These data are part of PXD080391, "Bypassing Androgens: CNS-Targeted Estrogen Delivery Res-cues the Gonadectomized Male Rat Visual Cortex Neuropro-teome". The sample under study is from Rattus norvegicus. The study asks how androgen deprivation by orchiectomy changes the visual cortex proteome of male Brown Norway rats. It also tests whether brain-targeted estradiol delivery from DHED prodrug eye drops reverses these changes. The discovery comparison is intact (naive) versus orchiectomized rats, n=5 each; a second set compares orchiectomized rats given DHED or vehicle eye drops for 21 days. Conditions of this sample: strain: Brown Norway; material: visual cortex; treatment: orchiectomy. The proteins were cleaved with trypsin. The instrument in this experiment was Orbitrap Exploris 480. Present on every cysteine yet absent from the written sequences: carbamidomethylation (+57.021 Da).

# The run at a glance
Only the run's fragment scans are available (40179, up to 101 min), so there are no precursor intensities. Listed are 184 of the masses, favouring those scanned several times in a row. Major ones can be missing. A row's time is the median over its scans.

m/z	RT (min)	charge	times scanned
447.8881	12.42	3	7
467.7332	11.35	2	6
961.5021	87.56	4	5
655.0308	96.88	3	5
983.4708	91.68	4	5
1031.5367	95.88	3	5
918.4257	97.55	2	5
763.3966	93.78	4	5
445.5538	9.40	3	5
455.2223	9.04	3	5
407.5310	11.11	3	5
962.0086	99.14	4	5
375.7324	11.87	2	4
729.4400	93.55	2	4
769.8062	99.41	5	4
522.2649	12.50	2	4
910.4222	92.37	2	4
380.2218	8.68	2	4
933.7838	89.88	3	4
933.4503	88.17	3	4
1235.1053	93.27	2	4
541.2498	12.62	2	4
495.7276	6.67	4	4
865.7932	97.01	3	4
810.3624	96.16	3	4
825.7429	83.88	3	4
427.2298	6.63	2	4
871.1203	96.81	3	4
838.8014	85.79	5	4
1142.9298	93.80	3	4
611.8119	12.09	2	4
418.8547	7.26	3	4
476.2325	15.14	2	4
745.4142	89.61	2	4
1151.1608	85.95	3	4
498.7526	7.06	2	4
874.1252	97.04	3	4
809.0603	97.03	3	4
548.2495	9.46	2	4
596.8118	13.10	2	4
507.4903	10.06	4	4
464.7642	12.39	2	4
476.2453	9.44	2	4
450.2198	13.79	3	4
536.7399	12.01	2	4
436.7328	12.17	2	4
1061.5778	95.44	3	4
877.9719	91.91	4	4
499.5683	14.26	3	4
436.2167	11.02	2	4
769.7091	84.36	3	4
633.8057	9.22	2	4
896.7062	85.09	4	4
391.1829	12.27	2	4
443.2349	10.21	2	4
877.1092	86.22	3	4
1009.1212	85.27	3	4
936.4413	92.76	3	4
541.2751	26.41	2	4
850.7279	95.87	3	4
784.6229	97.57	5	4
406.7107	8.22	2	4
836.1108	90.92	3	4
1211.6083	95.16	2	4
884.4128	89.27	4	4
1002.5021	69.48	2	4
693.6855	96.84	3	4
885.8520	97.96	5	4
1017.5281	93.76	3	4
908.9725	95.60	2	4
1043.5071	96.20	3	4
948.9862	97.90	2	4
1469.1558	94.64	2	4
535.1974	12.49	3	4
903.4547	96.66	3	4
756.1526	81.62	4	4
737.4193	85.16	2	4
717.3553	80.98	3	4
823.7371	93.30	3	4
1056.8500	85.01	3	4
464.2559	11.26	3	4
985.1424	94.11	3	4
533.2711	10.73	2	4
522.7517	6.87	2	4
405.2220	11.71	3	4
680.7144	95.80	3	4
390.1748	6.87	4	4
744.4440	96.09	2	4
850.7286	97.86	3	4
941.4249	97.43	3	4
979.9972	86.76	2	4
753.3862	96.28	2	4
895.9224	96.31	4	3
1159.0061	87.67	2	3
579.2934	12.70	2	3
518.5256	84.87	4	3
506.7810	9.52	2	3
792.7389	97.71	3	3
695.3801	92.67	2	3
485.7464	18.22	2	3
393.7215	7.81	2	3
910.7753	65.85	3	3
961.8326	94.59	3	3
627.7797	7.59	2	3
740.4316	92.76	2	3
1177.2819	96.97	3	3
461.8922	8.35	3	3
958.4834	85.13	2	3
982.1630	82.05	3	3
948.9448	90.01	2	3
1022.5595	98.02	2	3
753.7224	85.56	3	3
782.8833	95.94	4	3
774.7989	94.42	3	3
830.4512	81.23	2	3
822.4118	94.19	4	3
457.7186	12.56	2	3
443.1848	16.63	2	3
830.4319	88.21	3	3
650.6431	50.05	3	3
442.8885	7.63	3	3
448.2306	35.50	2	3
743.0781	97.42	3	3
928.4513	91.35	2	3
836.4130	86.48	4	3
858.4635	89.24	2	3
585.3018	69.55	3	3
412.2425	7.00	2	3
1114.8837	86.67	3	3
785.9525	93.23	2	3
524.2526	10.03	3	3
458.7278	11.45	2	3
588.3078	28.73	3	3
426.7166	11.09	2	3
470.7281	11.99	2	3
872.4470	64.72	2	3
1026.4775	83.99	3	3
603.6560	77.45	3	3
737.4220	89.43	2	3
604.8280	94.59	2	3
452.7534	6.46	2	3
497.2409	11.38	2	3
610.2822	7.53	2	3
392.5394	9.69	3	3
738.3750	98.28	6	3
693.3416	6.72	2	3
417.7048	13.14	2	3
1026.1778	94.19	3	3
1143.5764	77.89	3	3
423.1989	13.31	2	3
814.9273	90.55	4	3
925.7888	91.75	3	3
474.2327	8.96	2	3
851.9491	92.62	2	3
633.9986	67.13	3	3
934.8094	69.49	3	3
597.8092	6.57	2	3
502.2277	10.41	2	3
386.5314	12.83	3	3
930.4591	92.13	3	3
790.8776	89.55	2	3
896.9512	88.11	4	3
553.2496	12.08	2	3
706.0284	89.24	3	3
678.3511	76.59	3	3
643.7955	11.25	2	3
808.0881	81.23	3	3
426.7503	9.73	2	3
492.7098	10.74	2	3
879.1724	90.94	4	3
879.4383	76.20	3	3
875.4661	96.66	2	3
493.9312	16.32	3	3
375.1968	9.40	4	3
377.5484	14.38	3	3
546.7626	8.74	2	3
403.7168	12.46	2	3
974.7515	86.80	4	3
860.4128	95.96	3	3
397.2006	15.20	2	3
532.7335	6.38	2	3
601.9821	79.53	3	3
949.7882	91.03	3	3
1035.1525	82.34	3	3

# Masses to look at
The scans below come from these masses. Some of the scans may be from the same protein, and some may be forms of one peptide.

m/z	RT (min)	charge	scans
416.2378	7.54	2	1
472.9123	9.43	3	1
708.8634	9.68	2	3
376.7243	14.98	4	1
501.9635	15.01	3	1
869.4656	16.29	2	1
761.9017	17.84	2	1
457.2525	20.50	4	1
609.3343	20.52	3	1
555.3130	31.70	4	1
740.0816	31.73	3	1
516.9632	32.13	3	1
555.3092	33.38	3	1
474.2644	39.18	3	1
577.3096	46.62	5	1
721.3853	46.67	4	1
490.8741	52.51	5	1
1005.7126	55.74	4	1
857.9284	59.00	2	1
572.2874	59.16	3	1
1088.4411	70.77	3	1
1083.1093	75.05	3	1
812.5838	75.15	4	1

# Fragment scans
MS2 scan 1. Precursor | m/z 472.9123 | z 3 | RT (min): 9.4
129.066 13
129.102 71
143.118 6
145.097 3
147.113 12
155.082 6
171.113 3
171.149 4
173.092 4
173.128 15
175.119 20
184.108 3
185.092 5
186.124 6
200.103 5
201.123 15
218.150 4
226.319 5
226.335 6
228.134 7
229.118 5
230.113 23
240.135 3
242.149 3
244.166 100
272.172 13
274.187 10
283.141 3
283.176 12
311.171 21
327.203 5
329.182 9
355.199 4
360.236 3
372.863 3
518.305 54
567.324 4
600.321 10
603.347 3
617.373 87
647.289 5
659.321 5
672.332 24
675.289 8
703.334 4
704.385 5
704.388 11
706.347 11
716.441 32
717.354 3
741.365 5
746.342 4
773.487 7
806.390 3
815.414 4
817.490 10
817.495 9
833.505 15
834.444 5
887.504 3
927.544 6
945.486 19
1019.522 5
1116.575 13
Rank 1: GAATPGQKGTSNATR, 0.90
Protein: Microtubule-associated protein tau (Mapt, P19332)
What each peak is: 129.07 b2; 175.12 y1; 200.10 b3; 283.14 b4-H2O; 706.35 y7; 834.44 y8; 1019.52 y10; 1116.58 y11
Further peaks fit a co-eluting peptide: GATVVTGGKR, charge 2, m/z 473.28; its peaks: 230.11 b3; 329.18 b4; 360.24 y3; 518.31 y5; 617.37 y6; 716.44 y7; 817.49 y8

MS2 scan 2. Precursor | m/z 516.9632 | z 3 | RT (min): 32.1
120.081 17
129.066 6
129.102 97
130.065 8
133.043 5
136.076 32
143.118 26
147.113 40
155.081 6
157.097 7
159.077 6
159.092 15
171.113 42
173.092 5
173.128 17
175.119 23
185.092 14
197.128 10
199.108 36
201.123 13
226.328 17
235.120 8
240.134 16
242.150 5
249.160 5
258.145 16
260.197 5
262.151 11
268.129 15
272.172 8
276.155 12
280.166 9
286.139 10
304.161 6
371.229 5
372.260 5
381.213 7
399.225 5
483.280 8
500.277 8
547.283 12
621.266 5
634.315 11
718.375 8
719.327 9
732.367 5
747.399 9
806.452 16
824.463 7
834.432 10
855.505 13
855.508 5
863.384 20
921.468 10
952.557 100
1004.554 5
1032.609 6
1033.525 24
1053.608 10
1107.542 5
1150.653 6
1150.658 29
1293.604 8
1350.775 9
Rank 1: TPSLPTPPTREPKK, 0.99
Protein: Microtubule-associated protein tau (Mapt, P19332)
What each peak is: 129.10 y1-H2O; 147.11 y1; 171.11 a2; 199.11 b2; 242.15 y4-H2O++; 258.15 a3; 268.13 b3-H2O; 286.14 b3; 371.23 a4; 372.26 y3; 381.21 b4-H2O; 399.23 b4; 483.28 y13+++; 855.51 y7; 952.56 y8; 1053.61 y9; 1150.66 y10; 1350.78 y12
Further peaks fit a co-eluting peptide: EKADWSSLSRDEK, charge 3, m/z 517.59; its peaks: 276.16 y2; 547.28 y4; 634.32 y5; 747.40 y6; 834.43 y7; 921.47 y8; 1107.54 y9; 1293.60 y11

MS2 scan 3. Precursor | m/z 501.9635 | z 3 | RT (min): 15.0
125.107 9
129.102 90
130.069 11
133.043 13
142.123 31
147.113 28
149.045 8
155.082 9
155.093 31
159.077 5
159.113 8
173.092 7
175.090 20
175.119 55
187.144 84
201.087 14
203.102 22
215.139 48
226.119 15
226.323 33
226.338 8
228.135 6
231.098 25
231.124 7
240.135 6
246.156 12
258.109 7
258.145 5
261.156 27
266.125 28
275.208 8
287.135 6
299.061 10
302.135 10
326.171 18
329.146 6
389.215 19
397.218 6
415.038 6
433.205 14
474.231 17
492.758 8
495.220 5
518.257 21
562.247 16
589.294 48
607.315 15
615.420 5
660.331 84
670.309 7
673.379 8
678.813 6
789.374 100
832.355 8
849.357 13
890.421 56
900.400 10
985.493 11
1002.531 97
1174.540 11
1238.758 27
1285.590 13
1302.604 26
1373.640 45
Rank 1: HQPGGGKVQIINKK, 0.90
Protein: Microtubule-associated protein tau (Mapt, P19332)
What each peak is: 129.10 y1-H2O; 147.11 y1; 266.13 b2; 275.21 y2; 615.42 y5; 1238.76 y12
Further peaks fit a co-eluting peptide: LTEAAEQNK, charge 2, m/z 502.26; its peaks: 215.14 b2; 261.16 y2; 389.22 y3; 518.26 y4; 589.29 y5; 660.33 y6; 789.37 y7; 890.42 y8

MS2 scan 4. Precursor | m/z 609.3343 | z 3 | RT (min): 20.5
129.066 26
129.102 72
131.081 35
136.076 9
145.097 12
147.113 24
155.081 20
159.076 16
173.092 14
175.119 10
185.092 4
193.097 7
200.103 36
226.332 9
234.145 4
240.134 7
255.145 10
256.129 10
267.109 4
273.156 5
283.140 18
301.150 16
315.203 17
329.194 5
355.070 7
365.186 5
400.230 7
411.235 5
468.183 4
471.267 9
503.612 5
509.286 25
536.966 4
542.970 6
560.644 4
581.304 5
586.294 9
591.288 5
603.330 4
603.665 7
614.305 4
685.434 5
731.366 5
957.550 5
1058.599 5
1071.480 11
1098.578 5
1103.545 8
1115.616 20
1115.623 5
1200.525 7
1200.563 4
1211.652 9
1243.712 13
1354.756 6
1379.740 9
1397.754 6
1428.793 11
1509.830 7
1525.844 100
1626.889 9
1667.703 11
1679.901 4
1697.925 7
Against scan 1, this peptide measures about 409.27 Da heavier. Recurring here: scan 1's b2 and b3. Shifted by that mass: scan 1's y7 to 1115.62 (y11 here), y8 to 1243.71 (y12 here), y10 to 1428.79 (y14 here), y11 to 1525.84 (y15 here).
Rank 1: GAATPGQKGTSNATRIPAK, 0.99
Protein: Microtubule-associated protein tau (Mapt, P19332)
What each peak is: 129.07 b2; 129.10 y1-H2O; 131.08 int. GT-CO; 145.10 int. AT-CO; 147.11 y1; 155.08 int. PG; 159.08 int. GT; 173.09 int. AT; 200.10 b3; 256.13 int. TPG; 273.16 a4; 283.14 b4-H2O; 301.15 b4; 315.20 y3; 329.19 int. ATR; 411.24 int. PGQK; 542.97 y16+++; 603.33 precursor-H2O+++; 603.67 precursor-NH3+++; 685.43 y6; 957.55 y9; 1058.60 y10; 1115.62 y11; 1243.71 y12; 1354.76 y13-NH3; 1428.79 y14; 1525.84 y15; 1626.89 y16; 1697.93 y17

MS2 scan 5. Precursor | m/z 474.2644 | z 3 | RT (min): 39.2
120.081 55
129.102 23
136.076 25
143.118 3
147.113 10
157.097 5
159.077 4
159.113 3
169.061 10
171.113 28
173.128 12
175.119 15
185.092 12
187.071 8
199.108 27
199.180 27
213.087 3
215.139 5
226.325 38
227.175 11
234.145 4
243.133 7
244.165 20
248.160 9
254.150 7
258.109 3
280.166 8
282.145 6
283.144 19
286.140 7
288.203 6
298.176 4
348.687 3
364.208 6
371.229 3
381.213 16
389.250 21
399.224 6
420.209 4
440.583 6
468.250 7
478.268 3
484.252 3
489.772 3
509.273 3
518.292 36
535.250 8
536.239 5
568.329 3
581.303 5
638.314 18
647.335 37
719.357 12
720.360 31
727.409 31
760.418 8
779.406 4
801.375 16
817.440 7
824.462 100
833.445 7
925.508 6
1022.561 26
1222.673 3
Relative to scan 2, the neutral mass is about 128.10 Da lighter. The peaks in common include that scan's b2, b3, b4 and y1. Moved by the same mass: scan 2's y3 to 244.17 (y2 here), y7 to 727.41 (y6 here), y8 to 824.46 (y7 here), y9 to 925.51 (y8 here), y10 to 1022.56 (y9 here).
Rank 1: TPSLPTPPTREPK, 0.99
Protein: Microtubule-associated protein tau (Mapt, P19332)
What each peak is: 129.10 y1-H2O; 147.11 y1; 171.11 a2; 199.11 b2; 244.17 y2; 280.17 int. PSL-H2O; 286.14 b3; 298.18 int. PSL; 364.21 y6++; 371.23 a4; 381.21 b4-H2O; 399.22 b4; 440.58 y12+++; 478.27 b5-H2O; 484.25 int. PTRE; 568.33 y10++; 581.30 int. PPTRE; 727.41 y6; 824.46 y7; 925.51 y8; 1022.56 y9; 1222.67 y11
Further peaks fit a co-eluting peptide: EGLEETLR, charge 2, m/z 473.75; its peaks: 175.12 y1; 187.07 b2; 288.20 y2; 389.25 y3; 518.29 y4; 647.34 y5; 760.42 y6; 817.44 y7

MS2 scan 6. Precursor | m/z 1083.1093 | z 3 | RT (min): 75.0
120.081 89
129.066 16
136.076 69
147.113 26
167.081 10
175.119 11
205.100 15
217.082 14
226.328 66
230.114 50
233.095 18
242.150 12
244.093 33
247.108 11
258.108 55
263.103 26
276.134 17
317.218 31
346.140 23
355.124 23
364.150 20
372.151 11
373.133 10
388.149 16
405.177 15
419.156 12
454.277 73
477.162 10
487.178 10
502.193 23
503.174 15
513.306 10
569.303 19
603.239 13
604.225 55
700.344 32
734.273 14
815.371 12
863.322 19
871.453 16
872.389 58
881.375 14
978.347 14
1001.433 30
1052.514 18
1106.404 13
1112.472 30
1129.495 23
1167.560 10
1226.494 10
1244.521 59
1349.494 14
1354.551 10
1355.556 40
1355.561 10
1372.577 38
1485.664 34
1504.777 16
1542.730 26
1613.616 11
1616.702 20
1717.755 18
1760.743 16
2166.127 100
Rank 1: QEFDTMEDQAGDYTMLQDQEGDMDHGLK, 0.99
Protein: Microtubule-associated protein tau (Mapt, P19332)
What each peak is: 120.08 immonium F; 129.07 int. AG; 136.08 immonium Y; 147.11 y1; 205.10 int. TM-CO; 217.08 int. DT; 230.11 a2; 233.10 int. TM; 242.15 int. LQ; 244.09 int. DQ; 258.11 b2; 263.10 int. FD; 317.22 y3; 346.14 int. FDT-H2O; 355.12 int. EDQ-H2O; 364.15 int. FDT; 372.15 int. QDQ; 373.13 int. EDQ; 388.15 b3-NH3; 405.18 b3; 454.28 y4; 477.16 int. DTME; 502.19 b4-H2O; 503.17 b4-NH3; 569.30 y5; 603.24 b5-H2O; 604.23 b5-NH3; 700.34 y6; 815.37 y7; 863.32 b7-H2O; 872.39 y8; 978.35 b8-H2O; 1001.43 y9; 1106.40 b9-H2O; 1112.47 y10-NH3; 1129.50 y10; 1244.52 y11; 1349.49 b12-H2O; 1355.56 y12-NH3; 1372.58 y12; 1485.66 y13; 1613.62 b14-H2O; 1616.70 y14; 1717.76 y15

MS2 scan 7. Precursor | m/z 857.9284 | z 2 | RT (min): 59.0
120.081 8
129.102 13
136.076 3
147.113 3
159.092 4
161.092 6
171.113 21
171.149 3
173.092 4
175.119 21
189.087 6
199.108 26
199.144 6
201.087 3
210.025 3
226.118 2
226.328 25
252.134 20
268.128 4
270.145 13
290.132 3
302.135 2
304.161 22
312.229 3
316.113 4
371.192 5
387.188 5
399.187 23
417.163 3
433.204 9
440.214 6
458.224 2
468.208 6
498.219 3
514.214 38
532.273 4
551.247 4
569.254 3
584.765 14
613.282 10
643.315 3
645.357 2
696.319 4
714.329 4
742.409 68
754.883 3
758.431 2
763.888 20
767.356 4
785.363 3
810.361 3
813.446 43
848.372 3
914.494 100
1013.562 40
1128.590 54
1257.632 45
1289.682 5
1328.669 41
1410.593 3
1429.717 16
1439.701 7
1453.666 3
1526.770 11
Rank 1: STPTAEDVTAPLVEER, 0.99
Protein: Microtubule-associated protein tau (Mapt, P19332)
What each peak is: 161.09 a2; 171.11 int. TP-CO; 173.09 int. TA; 175.12 y1; 189.09 b2; 199.11 int. TP; 201.09 int. AE; 252.13 int. PTA-H2O; 268.13 b3-H2O; 270.15 int. PTA; 302.14 int. TAE; 304.16 y2; 316.11 int. AED; 371.19 int. TPTA; 387.19 b4; 399.19 int. PTAE; 417.16 int. TAED; 433.20 y3; 440.21 b5-H2O; 458.22 b5; 514.21 int. PTAED; 532.27 y4; 569.25 b6-H2O; 613.28 int. PTAEDV; 645.36 y5; 742.41 y6; 754.88 y14-H2O++; 763.89 y14++; 813.45 y7; 914.49 y8; 1013.56 y9; 1128.59 y10; 1257.63 y11; 1328.67 y12; 1429.72 y13; 1526.77 y14

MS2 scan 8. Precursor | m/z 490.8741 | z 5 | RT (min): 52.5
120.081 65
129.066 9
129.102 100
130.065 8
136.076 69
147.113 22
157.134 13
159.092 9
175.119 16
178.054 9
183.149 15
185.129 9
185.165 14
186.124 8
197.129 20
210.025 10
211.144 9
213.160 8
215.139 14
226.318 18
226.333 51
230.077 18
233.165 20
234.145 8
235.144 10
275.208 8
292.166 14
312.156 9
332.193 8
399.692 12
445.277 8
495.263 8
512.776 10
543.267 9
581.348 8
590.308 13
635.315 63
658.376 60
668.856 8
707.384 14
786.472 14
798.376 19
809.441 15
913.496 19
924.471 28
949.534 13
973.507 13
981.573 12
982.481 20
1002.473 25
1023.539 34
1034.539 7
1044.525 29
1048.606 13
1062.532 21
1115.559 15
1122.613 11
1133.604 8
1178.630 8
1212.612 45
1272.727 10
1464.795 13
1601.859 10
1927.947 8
Rank 1: DNIKHVPGGGSVQIVYKPVDLSK, 0.90
Protein: a variant or close relative of Microtubule-associated protein tau (Mapt, P19332)
What each peak is: 129.10 y1-H2O; 136.08 immonium Y; 147.11 y1; 230.08 b2; 234.15 y2; 312.16 int. PVD; 581.35 y10++; 590.31 b5-H2O; 658.38 y6; 707.38 b6; 786.47 y7; 949.53 y8; 1034.54 a11; 1044.53 b11-H2O; 1048.61 y9; 1062.53 b11; 1272.73 y11-NH3

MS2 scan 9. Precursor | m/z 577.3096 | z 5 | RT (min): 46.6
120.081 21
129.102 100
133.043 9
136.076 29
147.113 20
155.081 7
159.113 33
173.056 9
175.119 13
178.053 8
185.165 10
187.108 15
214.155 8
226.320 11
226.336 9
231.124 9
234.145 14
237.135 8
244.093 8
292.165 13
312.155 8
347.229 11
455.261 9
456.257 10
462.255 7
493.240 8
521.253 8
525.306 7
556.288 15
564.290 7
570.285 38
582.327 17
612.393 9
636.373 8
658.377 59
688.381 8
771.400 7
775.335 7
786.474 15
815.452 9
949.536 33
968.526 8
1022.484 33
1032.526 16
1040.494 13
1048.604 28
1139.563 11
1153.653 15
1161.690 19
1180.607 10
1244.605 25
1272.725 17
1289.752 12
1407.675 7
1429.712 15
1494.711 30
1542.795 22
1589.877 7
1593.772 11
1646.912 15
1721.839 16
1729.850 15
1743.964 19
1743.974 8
Against scan 8, this peptide measures about 432.18 Da heavier. Recurring here: scan 8's y1, y2, y6, y7, y8 and y9. Moved by the same mass: scan 8's b6 to 1139.56 (b10 here), b11 to 1494.71 (b15 here).
Rank 1: CGSKDNIKHVPGGGSVQIVYKPVDLSK, 0.99
Protein: a variant or close relative of Microtubule-associated protein tau (Mapt, P19332)
What each peak is: 129.10 y1-H2O; 133.04 a1; 136.08 immonium Y; 147.11 y1; 155.08 int. PG; 159.11 int. SV-CO; 187.11 int. SV; 234.15 y2; 237.14 int. HV; 292.17 int. YK; 312.16 int. PVD; 347.23 y3; 462.26 y4; 570.29 b10++; 636.37 y11-H2O++; 658.38 y6; 775.34 b7; 786.47 y7; 815.45 y16-NH3++; 949.54 y8; 1022.48 b9-H2O; 1040.49 b9; 1048.60 y9; 1139.56 b10; 1161.69 y10; 1272.73 y11-NH3; 1289.75 y11; 1407.68 b14; 1494.71 b15; 1589.88 y15; 1593.77 b16; 1646.91 y16; 1721.84 b17; 1743.96 y17

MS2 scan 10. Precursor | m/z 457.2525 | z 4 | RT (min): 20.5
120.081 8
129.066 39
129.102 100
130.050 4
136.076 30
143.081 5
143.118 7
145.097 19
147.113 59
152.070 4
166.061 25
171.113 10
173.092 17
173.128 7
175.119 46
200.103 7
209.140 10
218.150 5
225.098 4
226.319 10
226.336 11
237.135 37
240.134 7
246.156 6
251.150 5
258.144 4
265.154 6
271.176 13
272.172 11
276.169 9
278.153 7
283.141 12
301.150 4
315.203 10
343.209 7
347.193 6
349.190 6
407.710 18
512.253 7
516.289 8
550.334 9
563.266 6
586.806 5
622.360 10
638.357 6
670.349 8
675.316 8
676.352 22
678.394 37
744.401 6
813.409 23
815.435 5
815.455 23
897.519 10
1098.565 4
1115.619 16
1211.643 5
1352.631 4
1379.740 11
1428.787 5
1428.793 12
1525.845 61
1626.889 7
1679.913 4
The same neutral mass as scan 4, in a different charge state and at about the same time. The peaks in common include scan 4's b3, b4, y1, y3, y11, y14, y15 and y16.
Rank 1: GAATPGQKGTSNATRIPAK, 0.99
Protein: Microtubule-associated protein tau (Mapt, P19332)
What each peak is: 129.07 b2; 129.10 y1-H2O; 147.11 y1; 200.10 b3; 218.15 y2; 283.14 b4-H2O; 301.15 b4; 315.20 y3; 622.36 y12++; 1115.62 y11; 1428.79 y14; 1525.85 y15; 1626.89 y16

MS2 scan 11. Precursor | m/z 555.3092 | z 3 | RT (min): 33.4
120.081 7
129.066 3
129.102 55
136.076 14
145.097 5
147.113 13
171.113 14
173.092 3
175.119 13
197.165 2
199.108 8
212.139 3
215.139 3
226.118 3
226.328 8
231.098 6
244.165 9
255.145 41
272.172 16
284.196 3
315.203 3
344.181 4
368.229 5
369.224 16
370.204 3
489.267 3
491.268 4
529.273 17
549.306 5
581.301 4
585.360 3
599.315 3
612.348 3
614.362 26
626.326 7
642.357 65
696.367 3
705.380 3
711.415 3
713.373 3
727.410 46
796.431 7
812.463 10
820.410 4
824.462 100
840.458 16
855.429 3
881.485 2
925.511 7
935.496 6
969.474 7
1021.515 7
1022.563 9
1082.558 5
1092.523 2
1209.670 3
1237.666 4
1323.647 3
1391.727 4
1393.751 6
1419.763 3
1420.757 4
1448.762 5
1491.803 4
Relative to scan 5, the neutral mass is about 243.13 Da heavier. Recurring here: scan 5's y1, y2, y6, y7, y8 and y9. Shifted by that mass: scan 5's b3 to 529.27 (b5 here), b4 to 642.36 (b6 here).
Rank 1: SRTPSLPTPPTREPK, 0.99
Protein: Microtubule-associated protein tau (Mapt, P19332)
What each peak is: 129.10 y1-H2O; 147.11 y1; 171.11 int. TP-CO; 199.11 int. TP; 244.17 y2; 370.20 b7++; 529.27 b5; 549.31 precursor-H2O+++; 581.30 int. PPTRE; 612.35 y5-H2O; 614.36 a6; 642.36 b6; 727.41 y6; 812.46 a8; 824.46 y7; 840.46 b8; 925.51 y8; 1022.56 y9; 1420.76 b13

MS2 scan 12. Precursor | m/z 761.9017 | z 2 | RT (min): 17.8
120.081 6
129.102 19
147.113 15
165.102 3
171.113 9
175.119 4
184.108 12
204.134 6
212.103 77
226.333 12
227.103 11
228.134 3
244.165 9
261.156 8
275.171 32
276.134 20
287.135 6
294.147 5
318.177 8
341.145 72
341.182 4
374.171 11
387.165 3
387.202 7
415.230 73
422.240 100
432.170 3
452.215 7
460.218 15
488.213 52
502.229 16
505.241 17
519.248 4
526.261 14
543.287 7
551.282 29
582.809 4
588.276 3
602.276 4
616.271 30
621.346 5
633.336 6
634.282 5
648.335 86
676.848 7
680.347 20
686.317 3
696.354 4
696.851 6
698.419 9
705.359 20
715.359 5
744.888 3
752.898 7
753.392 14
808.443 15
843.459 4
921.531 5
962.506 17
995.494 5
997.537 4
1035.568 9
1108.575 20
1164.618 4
Rank 1: IGSTENLKHQPGGGK, 0.99
Protein: Microtubule-associated protein tau (Mapt, P19332)
What each peak is: 129.10 y1-H2O; 147.11 y1; 171.11 b2; 204.13 y2; 212.10 int. PGG; 228.13 int. NL; 261.16 y3; 318.18 y4; 341.18 b4-H2O; 415.23 y5; 432.17 int. STEN; 526.26 y6-NH3; 543.29 y6; 582.81 y11++; 602.28 b6; 633.34 y12++; 676.85 y13++; 680.35 y7; 696.35 y14-H2O++; 696.85 y14-NH3++; 705.36 y14++; 715.36 b7; 752.90 precursor-H2O++; 753.39 precursor-NH3++; 808.44 y8; 843.46 b8; 921.53 y9; 962.51 b9-H2O; 1035.57 y10; 1108.58 b10; 1164.62 y11

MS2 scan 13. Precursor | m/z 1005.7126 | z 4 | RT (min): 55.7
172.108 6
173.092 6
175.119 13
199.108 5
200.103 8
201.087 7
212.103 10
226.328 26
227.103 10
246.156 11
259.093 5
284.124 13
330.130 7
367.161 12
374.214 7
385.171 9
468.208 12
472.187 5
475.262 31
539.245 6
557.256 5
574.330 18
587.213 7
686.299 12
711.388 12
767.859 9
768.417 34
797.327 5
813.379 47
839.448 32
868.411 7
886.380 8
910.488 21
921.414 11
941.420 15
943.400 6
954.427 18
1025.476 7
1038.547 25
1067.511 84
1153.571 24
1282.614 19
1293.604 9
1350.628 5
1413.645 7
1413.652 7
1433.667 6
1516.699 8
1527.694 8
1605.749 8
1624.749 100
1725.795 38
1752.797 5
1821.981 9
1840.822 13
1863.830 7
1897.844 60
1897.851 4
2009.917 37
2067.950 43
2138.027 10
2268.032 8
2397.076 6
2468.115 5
Rank 1: QATAQSHTEIPEGTTAEEAGIGDTPNMEDQAAGHVTQAR, 0.99
Protein: a variant or close relative of Microtubule-associated protein tau (Mapt, P19332)
What each peak is: 172.11 a2; 173.09 int. AT; 175.12 y1; 199.11 int. TP; 200.10 b2; 201.09 int. AE; 212.10 int. PN; 227.10 int. PE; 246.16 y2; 259.09 int. EE; 284.12 b3-NH3; 330.13 int. AEE; 374.21 y3; 385.17 int. PEGT; 472.19 int. PNME; 475.26 y4; 557.26 int. PEGTTA; 574.33 y5; 587.21 int. PNMED; 711.39 y6; 767.86 b15-H2O++; 768.42 y7; 839.45 y8; 910.49 y9; 941.42 b18++; 954.43 b9; 1025.48 y20-H2O++; 1038.55 y10; 1067.51 b10; 1153.57 y11; 1282.61 y12; 1293.60 b12; 1350.63 b13; 1413.65 y13; 1433.67 b14-H2O; 1527.69 y14; 1605.75 b16-H2O; 1624.75 y15; 1725.80 y16; 1752.80 b17; 1840.82 y17; 1863.83 b18-H2O; 1897.84 y18; 2009.92 b20; 2067.95 y20; 2268.03 y22; 2397.08 y23; 2468.12 y24

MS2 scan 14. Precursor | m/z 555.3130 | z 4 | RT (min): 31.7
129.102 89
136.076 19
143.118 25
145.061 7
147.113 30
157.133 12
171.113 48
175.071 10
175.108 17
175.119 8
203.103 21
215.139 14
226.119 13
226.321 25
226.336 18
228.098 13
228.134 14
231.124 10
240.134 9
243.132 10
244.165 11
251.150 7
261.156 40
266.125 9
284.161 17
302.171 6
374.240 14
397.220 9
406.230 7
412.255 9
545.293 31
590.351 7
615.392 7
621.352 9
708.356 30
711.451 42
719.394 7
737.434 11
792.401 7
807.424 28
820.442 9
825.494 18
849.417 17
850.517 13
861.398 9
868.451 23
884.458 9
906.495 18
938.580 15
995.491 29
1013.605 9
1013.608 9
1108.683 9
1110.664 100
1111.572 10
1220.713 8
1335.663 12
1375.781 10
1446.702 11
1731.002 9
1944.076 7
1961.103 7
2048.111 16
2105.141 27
Compared with scan 12, this peptide measures about 695.43 Da heavier. Recurring here: that scan's b2 and y1. Moved by the same mass: that scan's y4 to 1013.61 (y10 here), y5 to 1110.66 (y11 here), y7 to 1375.78 (y13 here), y10 to 1731.00 (y16 here).
Rank 1: IGSTENLKHQPGGGKVQIINK, 0.99
Protein: Microtubule-associated protein tau (Mapt, P19332)
What each peak is: 129.10 y1-H2O; 143.12 a2; 147.11 y1; 171.11 b2; 240.13 b3-H2O; 244.17 y4++; 261.16 y2; 374.24 y3; 397.22 int. PGGGK; 1013.61 y10; 1110.66 y11; 1375.78 y13; 1731.00 y16; 1944.08 y18-NH3; 1961.10 y18; 2048.11 y19; 2105.14 y20

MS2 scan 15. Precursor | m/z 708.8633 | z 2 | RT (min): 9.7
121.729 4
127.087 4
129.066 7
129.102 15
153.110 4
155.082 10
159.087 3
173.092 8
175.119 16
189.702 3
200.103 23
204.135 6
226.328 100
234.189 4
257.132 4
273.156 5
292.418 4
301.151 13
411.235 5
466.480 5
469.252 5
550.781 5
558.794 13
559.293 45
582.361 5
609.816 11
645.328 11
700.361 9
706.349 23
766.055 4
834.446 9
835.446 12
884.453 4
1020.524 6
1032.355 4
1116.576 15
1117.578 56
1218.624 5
The same neutral mass as scan 1, at another charge and at about the same time. Recurring here: scan 1's b2, b3, y1, y7, y8 and y11.
Rank 1: GAATPGQKGTSNATR, 0.90
Protein: Microtubule-associated protein tau (Mapt, P19332)
What each peak is: 129.07 b2; 175.12 y1; 200.10 b3; 273.16 a4; 301.15 b4; 411.24 int. PGQK; 558.79 y11++; 706.35 y7; 834.45 y8; 1116.58 y11

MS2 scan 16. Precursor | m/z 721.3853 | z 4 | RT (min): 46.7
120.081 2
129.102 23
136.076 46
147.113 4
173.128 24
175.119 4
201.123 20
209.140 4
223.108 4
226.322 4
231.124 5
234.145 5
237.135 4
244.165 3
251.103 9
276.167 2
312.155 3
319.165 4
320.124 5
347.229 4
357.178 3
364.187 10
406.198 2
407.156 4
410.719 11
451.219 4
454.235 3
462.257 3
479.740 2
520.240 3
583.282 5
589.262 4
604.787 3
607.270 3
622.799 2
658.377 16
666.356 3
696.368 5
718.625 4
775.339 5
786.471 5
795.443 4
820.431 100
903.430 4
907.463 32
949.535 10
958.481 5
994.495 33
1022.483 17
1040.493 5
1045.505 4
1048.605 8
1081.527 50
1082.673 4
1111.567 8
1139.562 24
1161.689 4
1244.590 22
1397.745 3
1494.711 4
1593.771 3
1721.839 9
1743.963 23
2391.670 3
The same neutral mass as scan 9, at another charge and at about the same time. The peaks in common include scan 9's y3, y4, y6, y7, y8, y9, y10 and y17.
Rank 1: CGSKDNIKHVPGGGSVQIVYKPVDLSK, 0.99
Protein: a variant or close relative of Microtubule-associated protein tau (Mapt, P19332)
What each peak is: 129.10 y1-H2O; 136.08 immonium Y; 147.11 y1; 234.15 y2; 312.16 int. PVD; 347.23 y3; 462.26 y4; 658.38 y6; 775.34 b7; 786.47 y7; 795.44 y15++; 903.43 b8; 949.54 y8; 1022.48 b9-H2O; 1040.49 b9; 1048.61 y9; 1111.57 a10; 1139.56 b10; 1161.69 y10; 1494.71 b15; 1593.77 b16; 1721.84 b17; 1743.96 y17

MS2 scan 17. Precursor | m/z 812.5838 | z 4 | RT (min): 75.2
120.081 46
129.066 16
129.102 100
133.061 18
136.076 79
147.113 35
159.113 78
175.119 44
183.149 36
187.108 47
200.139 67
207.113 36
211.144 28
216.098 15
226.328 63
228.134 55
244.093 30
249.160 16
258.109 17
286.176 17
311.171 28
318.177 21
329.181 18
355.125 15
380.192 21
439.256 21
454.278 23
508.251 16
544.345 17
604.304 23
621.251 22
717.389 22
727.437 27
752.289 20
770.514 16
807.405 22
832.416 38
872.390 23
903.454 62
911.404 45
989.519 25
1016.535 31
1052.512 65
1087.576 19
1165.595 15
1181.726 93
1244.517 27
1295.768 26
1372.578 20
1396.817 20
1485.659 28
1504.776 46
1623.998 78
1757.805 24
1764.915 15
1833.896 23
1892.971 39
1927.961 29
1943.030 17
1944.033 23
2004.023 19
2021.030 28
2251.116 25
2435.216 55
Same neutral mass as scan 6, at another charge and at about the same time. The peaks in common include scan 6's b2, y1, y4, y8, y11, y12 and y13.
Rank 1: QEFDTMEDQAGDYTMLQDQEGDMDHGLK, 0.90
Protein: Microtubule-associated protein tau (Mapt, P19332)
What each peak is: 120.08 immonium F; 129.10 y1-H2O; 136.08 immonium Y; 147.11 y1; 159.11 y3++; 258.11 b2; 454.28 y4; 621.25 b5; 752.29 b6; 872.39 y8; 1244.52 y11; 1372.58 y12; 1485.66 y13
Further peaks fit a co-eluting peptide: NLTNPNTVIILIGNK, charge 2, m/z 812.48; its peaks: 228.13 b2; 318.18 y3; 329.18 b3; 544.35 y5; 770.51 y7; 1181.73 y11; 1295.77 y12; 1396.82 y13

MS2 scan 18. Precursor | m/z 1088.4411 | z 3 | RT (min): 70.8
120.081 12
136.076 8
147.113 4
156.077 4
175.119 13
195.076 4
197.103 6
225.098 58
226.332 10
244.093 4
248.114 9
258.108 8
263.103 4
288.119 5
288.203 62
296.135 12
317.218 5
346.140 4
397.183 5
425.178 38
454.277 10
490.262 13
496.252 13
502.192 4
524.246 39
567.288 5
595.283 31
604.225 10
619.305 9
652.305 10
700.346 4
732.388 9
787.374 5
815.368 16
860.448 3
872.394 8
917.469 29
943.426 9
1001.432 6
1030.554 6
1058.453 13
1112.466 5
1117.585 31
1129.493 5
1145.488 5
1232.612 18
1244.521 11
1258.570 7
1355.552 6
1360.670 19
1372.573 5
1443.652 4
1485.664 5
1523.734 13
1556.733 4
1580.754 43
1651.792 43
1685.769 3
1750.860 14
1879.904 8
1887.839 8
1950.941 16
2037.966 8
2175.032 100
Compared with scan 17, the neutral mass is about 16.00 Da heavier. Shared peaks include that scan's b2, y1, y4, y8, y11, y12 and y13.
Rank 1: QEFDTM[Oxidation]EDQAGDYTMLQDQEGDMDHGLK, 0.65 or QEFDTMEDQAGDYTM[Oxidation]LQDQEGDMDHGLK, 0.25
The site of the modification is ambiguous.
Protein: Microtubule-associated protein tau (Mapt, P19332)
What each peak is (best match): 120.08 immonium F; 136.08 immonium Y; 147.11 y1; 258.11 b2; 317.22 y3; 454.28 y4; 502.19 b4-H2O; 604.23 b5-NH3; 700.35 y6; 815.37 y7; 872.39 y8; 1001.43 y9; 1112.47 y10-NH3; 1129.49 y10; 1244.52 y11; 1355.55 y12-NH3; 1372.57 y12; 1485.66 y13
Further peaks fit a co-eluting peptide: HSAEVAGYQDSIGQLESDLR, charge 2, m/z 1088.02; its peaks: 175.12 y1; 225.10 b2; 288.20 y2; 296.14 b3; 425.18 b4; 490.26 y4; 524.25 b5; 595.28 b6; 619.31 y5; 652.31 b7; 732.39 y6; 860.45 y7; 917.47 y8; 943.43 b9; 1030.55 y9; 1058.45 b10; 1117.59 y10; 1145.49 b11; 1232.61 y11; 1258.57 b12; 1360.67 y12; 1443.65 b14; 1523.73 y13; 1556.73 b15; 1580.75 y14; 1651.79 y15; 1685.77 b16; 1750.86 y16; 1879.90 y17; 1887.84 b18; 1950.94 y18; 2037.97 y19

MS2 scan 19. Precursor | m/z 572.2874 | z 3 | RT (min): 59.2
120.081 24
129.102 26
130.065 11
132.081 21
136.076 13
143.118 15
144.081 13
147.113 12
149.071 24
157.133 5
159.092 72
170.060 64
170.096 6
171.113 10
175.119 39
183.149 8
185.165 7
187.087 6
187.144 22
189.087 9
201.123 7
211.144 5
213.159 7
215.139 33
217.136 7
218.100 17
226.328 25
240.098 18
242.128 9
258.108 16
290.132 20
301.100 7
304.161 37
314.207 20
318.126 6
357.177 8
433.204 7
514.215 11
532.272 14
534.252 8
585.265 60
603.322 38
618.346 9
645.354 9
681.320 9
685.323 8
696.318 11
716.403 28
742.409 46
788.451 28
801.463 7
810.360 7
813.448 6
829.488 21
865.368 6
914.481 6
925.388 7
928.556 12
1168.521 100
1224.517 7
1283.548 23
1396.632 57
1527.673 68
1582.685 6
The same neutral mass as scan 7, in a different charge state and at about the same time. Shared peaks include scan 7's b2, y1, y2, y3, y4, y5, y6 and y7.
Rank 1: STPTAEDVTAPLVEER, 0.90
Protein: Microtubule-associated protein tau (Mapt, P19332)
What each peak is: 175.12 y1; 189.09 b2; 304.16 y2; 433.20 y3; 532.27 y4; 645.35 y5; 742.41 y6; 813.45 y7
Further peaks fit a co-eluting peptide: WMIDSRDEFTEER, charge 3, m/z 571.92; its peaks: 318.13 b2; 534.25 y4; 681.32 y5; 810.36 y6; 925.39 y7; 1168.52 y9; 1283.55 y10; 1396.63 y11; 1527.67 y12

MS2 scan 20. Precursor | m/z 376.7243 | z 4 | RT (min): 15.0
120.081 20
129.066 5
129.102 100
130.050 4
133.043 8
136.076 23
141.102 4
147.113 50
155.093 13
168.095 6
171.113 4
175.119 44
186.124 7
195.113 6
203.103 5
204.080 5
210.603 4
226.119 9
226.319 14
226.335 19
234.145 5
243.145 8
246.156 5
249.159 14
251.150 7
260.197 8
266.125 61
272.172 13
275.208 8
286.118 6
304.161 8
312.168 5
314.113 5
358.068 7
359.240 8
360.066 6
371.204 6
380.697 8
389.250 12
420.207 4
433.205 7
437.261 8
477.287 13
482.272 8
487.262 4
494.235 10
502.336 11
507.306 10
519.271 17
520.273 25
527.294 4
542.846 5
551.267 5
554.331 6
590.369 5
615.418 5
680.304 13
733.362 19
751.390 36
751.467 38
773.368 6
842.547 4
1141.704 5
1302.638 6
Same neutral mass as scan 3, in a different charge state and at about the same time. Shared peaks include scan 3's b2, y1, y2 and y5.
Rank 1: HQPGGGKVQIINKK, 0.99
Protein: Microtubule-associated protein tau (Mapt, P19332)
What each peak is: 129.10 y1-H2O; 147.11 y1; 210.60 b4++; 266.13 b2; 275.21 y2; 389.25 y3; 502.34 y4; 542.85 y10++; 615.42 y5; 842.55 y7; 1141.70 y11

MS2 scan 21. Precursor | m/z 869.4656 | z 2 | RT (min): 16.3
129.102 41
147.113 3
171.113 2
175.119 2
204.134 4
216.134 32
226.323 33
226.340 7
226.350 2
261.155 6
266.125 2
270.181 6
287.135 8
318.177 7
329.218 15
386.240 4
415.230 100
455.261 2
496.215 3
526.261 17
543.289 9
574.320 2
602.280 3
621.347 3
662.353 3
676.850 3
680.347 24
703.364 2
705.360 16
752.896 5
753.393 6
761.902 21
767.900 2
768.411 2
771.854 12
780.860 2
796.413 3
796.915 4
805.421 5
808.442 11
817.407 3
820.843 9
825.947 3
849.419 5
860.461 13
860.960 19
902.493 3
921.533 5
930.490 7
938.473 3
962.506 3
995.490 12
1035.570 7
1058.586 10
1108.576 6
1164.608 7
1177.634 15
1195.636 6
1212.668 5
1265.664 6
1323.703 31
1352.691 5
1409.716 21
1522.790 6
Compared with scan 12, this peptide measures about 215.13 Da heavier. Recurring here: that scan's y6, y7, y8, y9, y10, y11, y13++ and y14++. Shifted by that mass: scan 12's b2 to 386.24 (b4 here), b6 to 817.41 (b8 here), b7 to 930.49 (b9 here), b8 to 1058.59 (b10 here), b10 to 1323.70 (b12 here).
Rank 1: SKIGSTENLKHQPGGGK, 0.99
Protein: Microtubule-associated protein tau (Mapt, P19332)
What each peak is: 129.10 y1-H2O; 147.11 y1; 171.11 int. IG; 204.13 y2; 216.13 b2; 261.16 y3; 266.13 int. HQ; 318.18 y4; 329.22 b3; 386.24 b4; 415.23 y5; 455.26 b5-H2O; 526.26 y6-NH3; 543.29 y6; 574.32 b6; 662.35 b12++; 676.85 y13++; 680.35 y7; 703.36 b7; 705.36 y14++; 752.90 y15-H2O++; 753.39 y15-NH3++; 761.90 y15++; 767.90 b15++; 796.41 b16++; 796.92 b16++ isotope; 808.44 y8; 817.41 b8; 825.95 y16++; 860.46 precursor-H2O++; 860.96 precursor-NH3++; 902.49 a9; 921.53 y9; 930.49 b9; 1035.57 y10; 1058.59 b10; 1164.61 y11; 1177.63 b11-H2O; 1195.64 b11; 1265.66 y12; 1323.70 b12; 1352.69 y13; 1409.72 y14; 1522.79 y15

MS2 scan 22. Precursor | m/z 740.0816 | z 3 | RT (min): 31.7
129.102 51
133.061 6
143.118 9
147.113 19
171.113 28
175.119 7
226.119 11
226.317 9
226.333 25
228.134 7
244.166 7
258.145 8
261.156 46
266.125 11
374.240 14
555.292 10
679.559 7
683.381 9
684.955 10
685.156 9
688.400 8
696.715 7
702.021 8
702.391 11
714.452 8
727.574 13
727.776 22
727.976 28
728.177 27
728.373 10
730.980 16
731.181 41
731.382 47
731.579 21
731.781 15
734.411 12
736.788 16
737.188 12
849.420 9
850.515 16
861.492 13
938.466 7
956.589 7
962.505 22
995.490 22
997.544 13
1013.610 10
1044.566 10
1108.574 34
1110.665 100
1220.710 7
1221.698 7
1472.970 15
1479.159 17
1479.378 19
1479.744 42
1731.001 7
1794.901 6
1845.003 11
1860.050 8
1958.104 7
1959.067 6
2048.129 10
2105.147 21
The same neutral mass as scan 14, at another charge and at about the same time. The peaks in common include that scan's y2, y3, y4++, y10, y11, y16, y19 and y20.
Rank 1: IGSTENLKHQPGGGKVQIINK, 0.99
Protein: Microtubule-associated protein tau (Mapt, P19332)
What each peak is: 129.10 y1-H2O; 143.12 a2; 147.11 y1; 171.11 b2; 244.17 y4++; 258.15 b3; 261.16 y2; 374.24 y3; 683.38 y19+++; 688.40 y13++; 702.39 y20+++; 714.45 y6; 734.41 precursor-NH3+++; 956.59 y9; 962.51 b9-H2O; 1013.61 y10; 1044.57 y20-NH3++; 1108.57 b10; 1110.67 y11; 1221.70 y12-NH3; 1731.00 y16; 1845.00 b18; 1860.05 y17; 2048.13 y19; 2105.15 y20

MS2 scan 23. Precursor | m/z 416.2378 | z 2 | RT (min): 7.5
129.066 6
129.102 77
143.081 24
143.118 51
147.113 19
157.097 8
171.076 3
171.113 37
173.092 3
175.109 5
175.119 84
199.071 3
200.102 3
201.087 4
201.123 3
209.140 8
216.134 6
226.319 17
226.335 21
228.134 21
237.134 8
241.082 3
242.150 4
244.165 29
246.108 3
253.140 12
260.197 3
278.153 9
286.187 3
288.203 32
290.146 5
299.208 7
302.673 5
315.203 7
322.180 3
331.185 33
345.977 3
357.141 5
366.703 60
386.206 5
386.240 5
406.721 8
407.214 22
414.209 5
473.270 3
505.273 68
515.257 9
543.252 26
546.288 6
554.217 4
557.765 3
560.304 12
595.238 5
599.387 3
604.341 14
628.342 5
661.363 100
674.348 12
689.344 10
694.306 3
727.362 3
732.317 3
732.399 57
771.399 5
Rank 1: VAGVSKDR, 0.99
Protein: Microtubule-associated protein tau (Mapt, P19332)
What each peak is: 129.07 int. AG; 129.10 int. GV-CO; 143.12 a2; 157.10 int. GV; 171.11 b2; 175.12 y1; 216.13 int. SK; 228.13 b3; 253.14 y4++; 290.15 y2; 302.67 y5++; 315.20 int. VSK; 322.18 y6-H2O++; 331.19 y6++; 366.70 y7++; 505.27 y4; 604.34 y5; 661.36 y6; 732.40 y7

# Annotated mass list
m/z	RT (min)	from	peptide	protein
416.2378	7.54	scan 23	VAGVSKDR	Mapt
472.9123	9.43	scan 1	GAATPGQKGTSNATR	Mapt
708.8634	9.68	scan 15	GAATPGQKGTSNATR	Mapt
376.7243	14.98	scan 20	HQPGGGKVQIINKK	Mapt
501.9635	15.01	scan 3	HQPGGGKVQIINKK	Mapt
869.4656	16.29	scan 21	SKIGSTENLKHQPGGGK	Mapt
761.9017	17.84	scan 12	IGSTENLKHQPGGGK	Mapt
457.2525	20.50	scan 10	GAATPGQKGTSNATRIPAK	Mapt
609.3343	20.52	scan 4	GAATPGQKGTSNATRIPAK	Mapt
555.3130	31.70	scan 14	IGSTENLKHQPGGGKVQIINK	Mapt
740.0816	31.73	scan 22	IGSTENLKHQPGGGKVQIINK	Mapt
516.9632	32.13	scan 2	TPSLPTPPTREPKK	Mapt
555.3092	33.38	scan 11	SRTPSLPTPPTREPK	Mapt
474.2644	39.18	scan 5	TPSLPTPPTREPK	Mapt
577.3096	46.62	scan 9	CGSKDNIKHVPGGGSVQIVYKPVDLSK	a variant or close relative of Mapt
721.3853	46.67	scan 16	CGSKDNIKHVPGGGSVQIVYKPVDLSK	a variant or close relative of Mapt
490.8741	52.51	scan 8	DNIKHVPGGGSVQIVYKPVDLSK	a variant or close relative of Mapt
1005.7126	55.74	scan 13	QATAQSHTEIPEGTTAEEAGIGDTPNMEDQAAGHVTQAR	a variant or close relative of Mapt
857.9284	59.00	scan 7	STPTAEDVTAPLVEER	Mapt
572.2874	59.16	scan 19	STPTAEDVTAPLVEER	Mapt
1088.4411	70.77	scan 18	QEFDTM[Oxidation]EDQAGDYTMLQDQEGDMDHGLK (site uncertain)	Mapt
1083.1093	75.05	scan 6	QEFDTMEDQAGDYTMLQDQEGDMDHGLK	Mapt
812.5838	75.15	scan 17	QEFDTMEDQAGDYTMLQDQEGDMDHGLK	Mapt

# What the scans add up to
- Scans 1, 2, 3, 4, 5, 6, 7, 8, 9, 10, 11, 12, 13, 14, 15, 16, 17, 18, 19, 20, 21, 22 and 23: 15 peptides of Microtubule-associated protein tau (Mapt, P19332) or of its close relatives.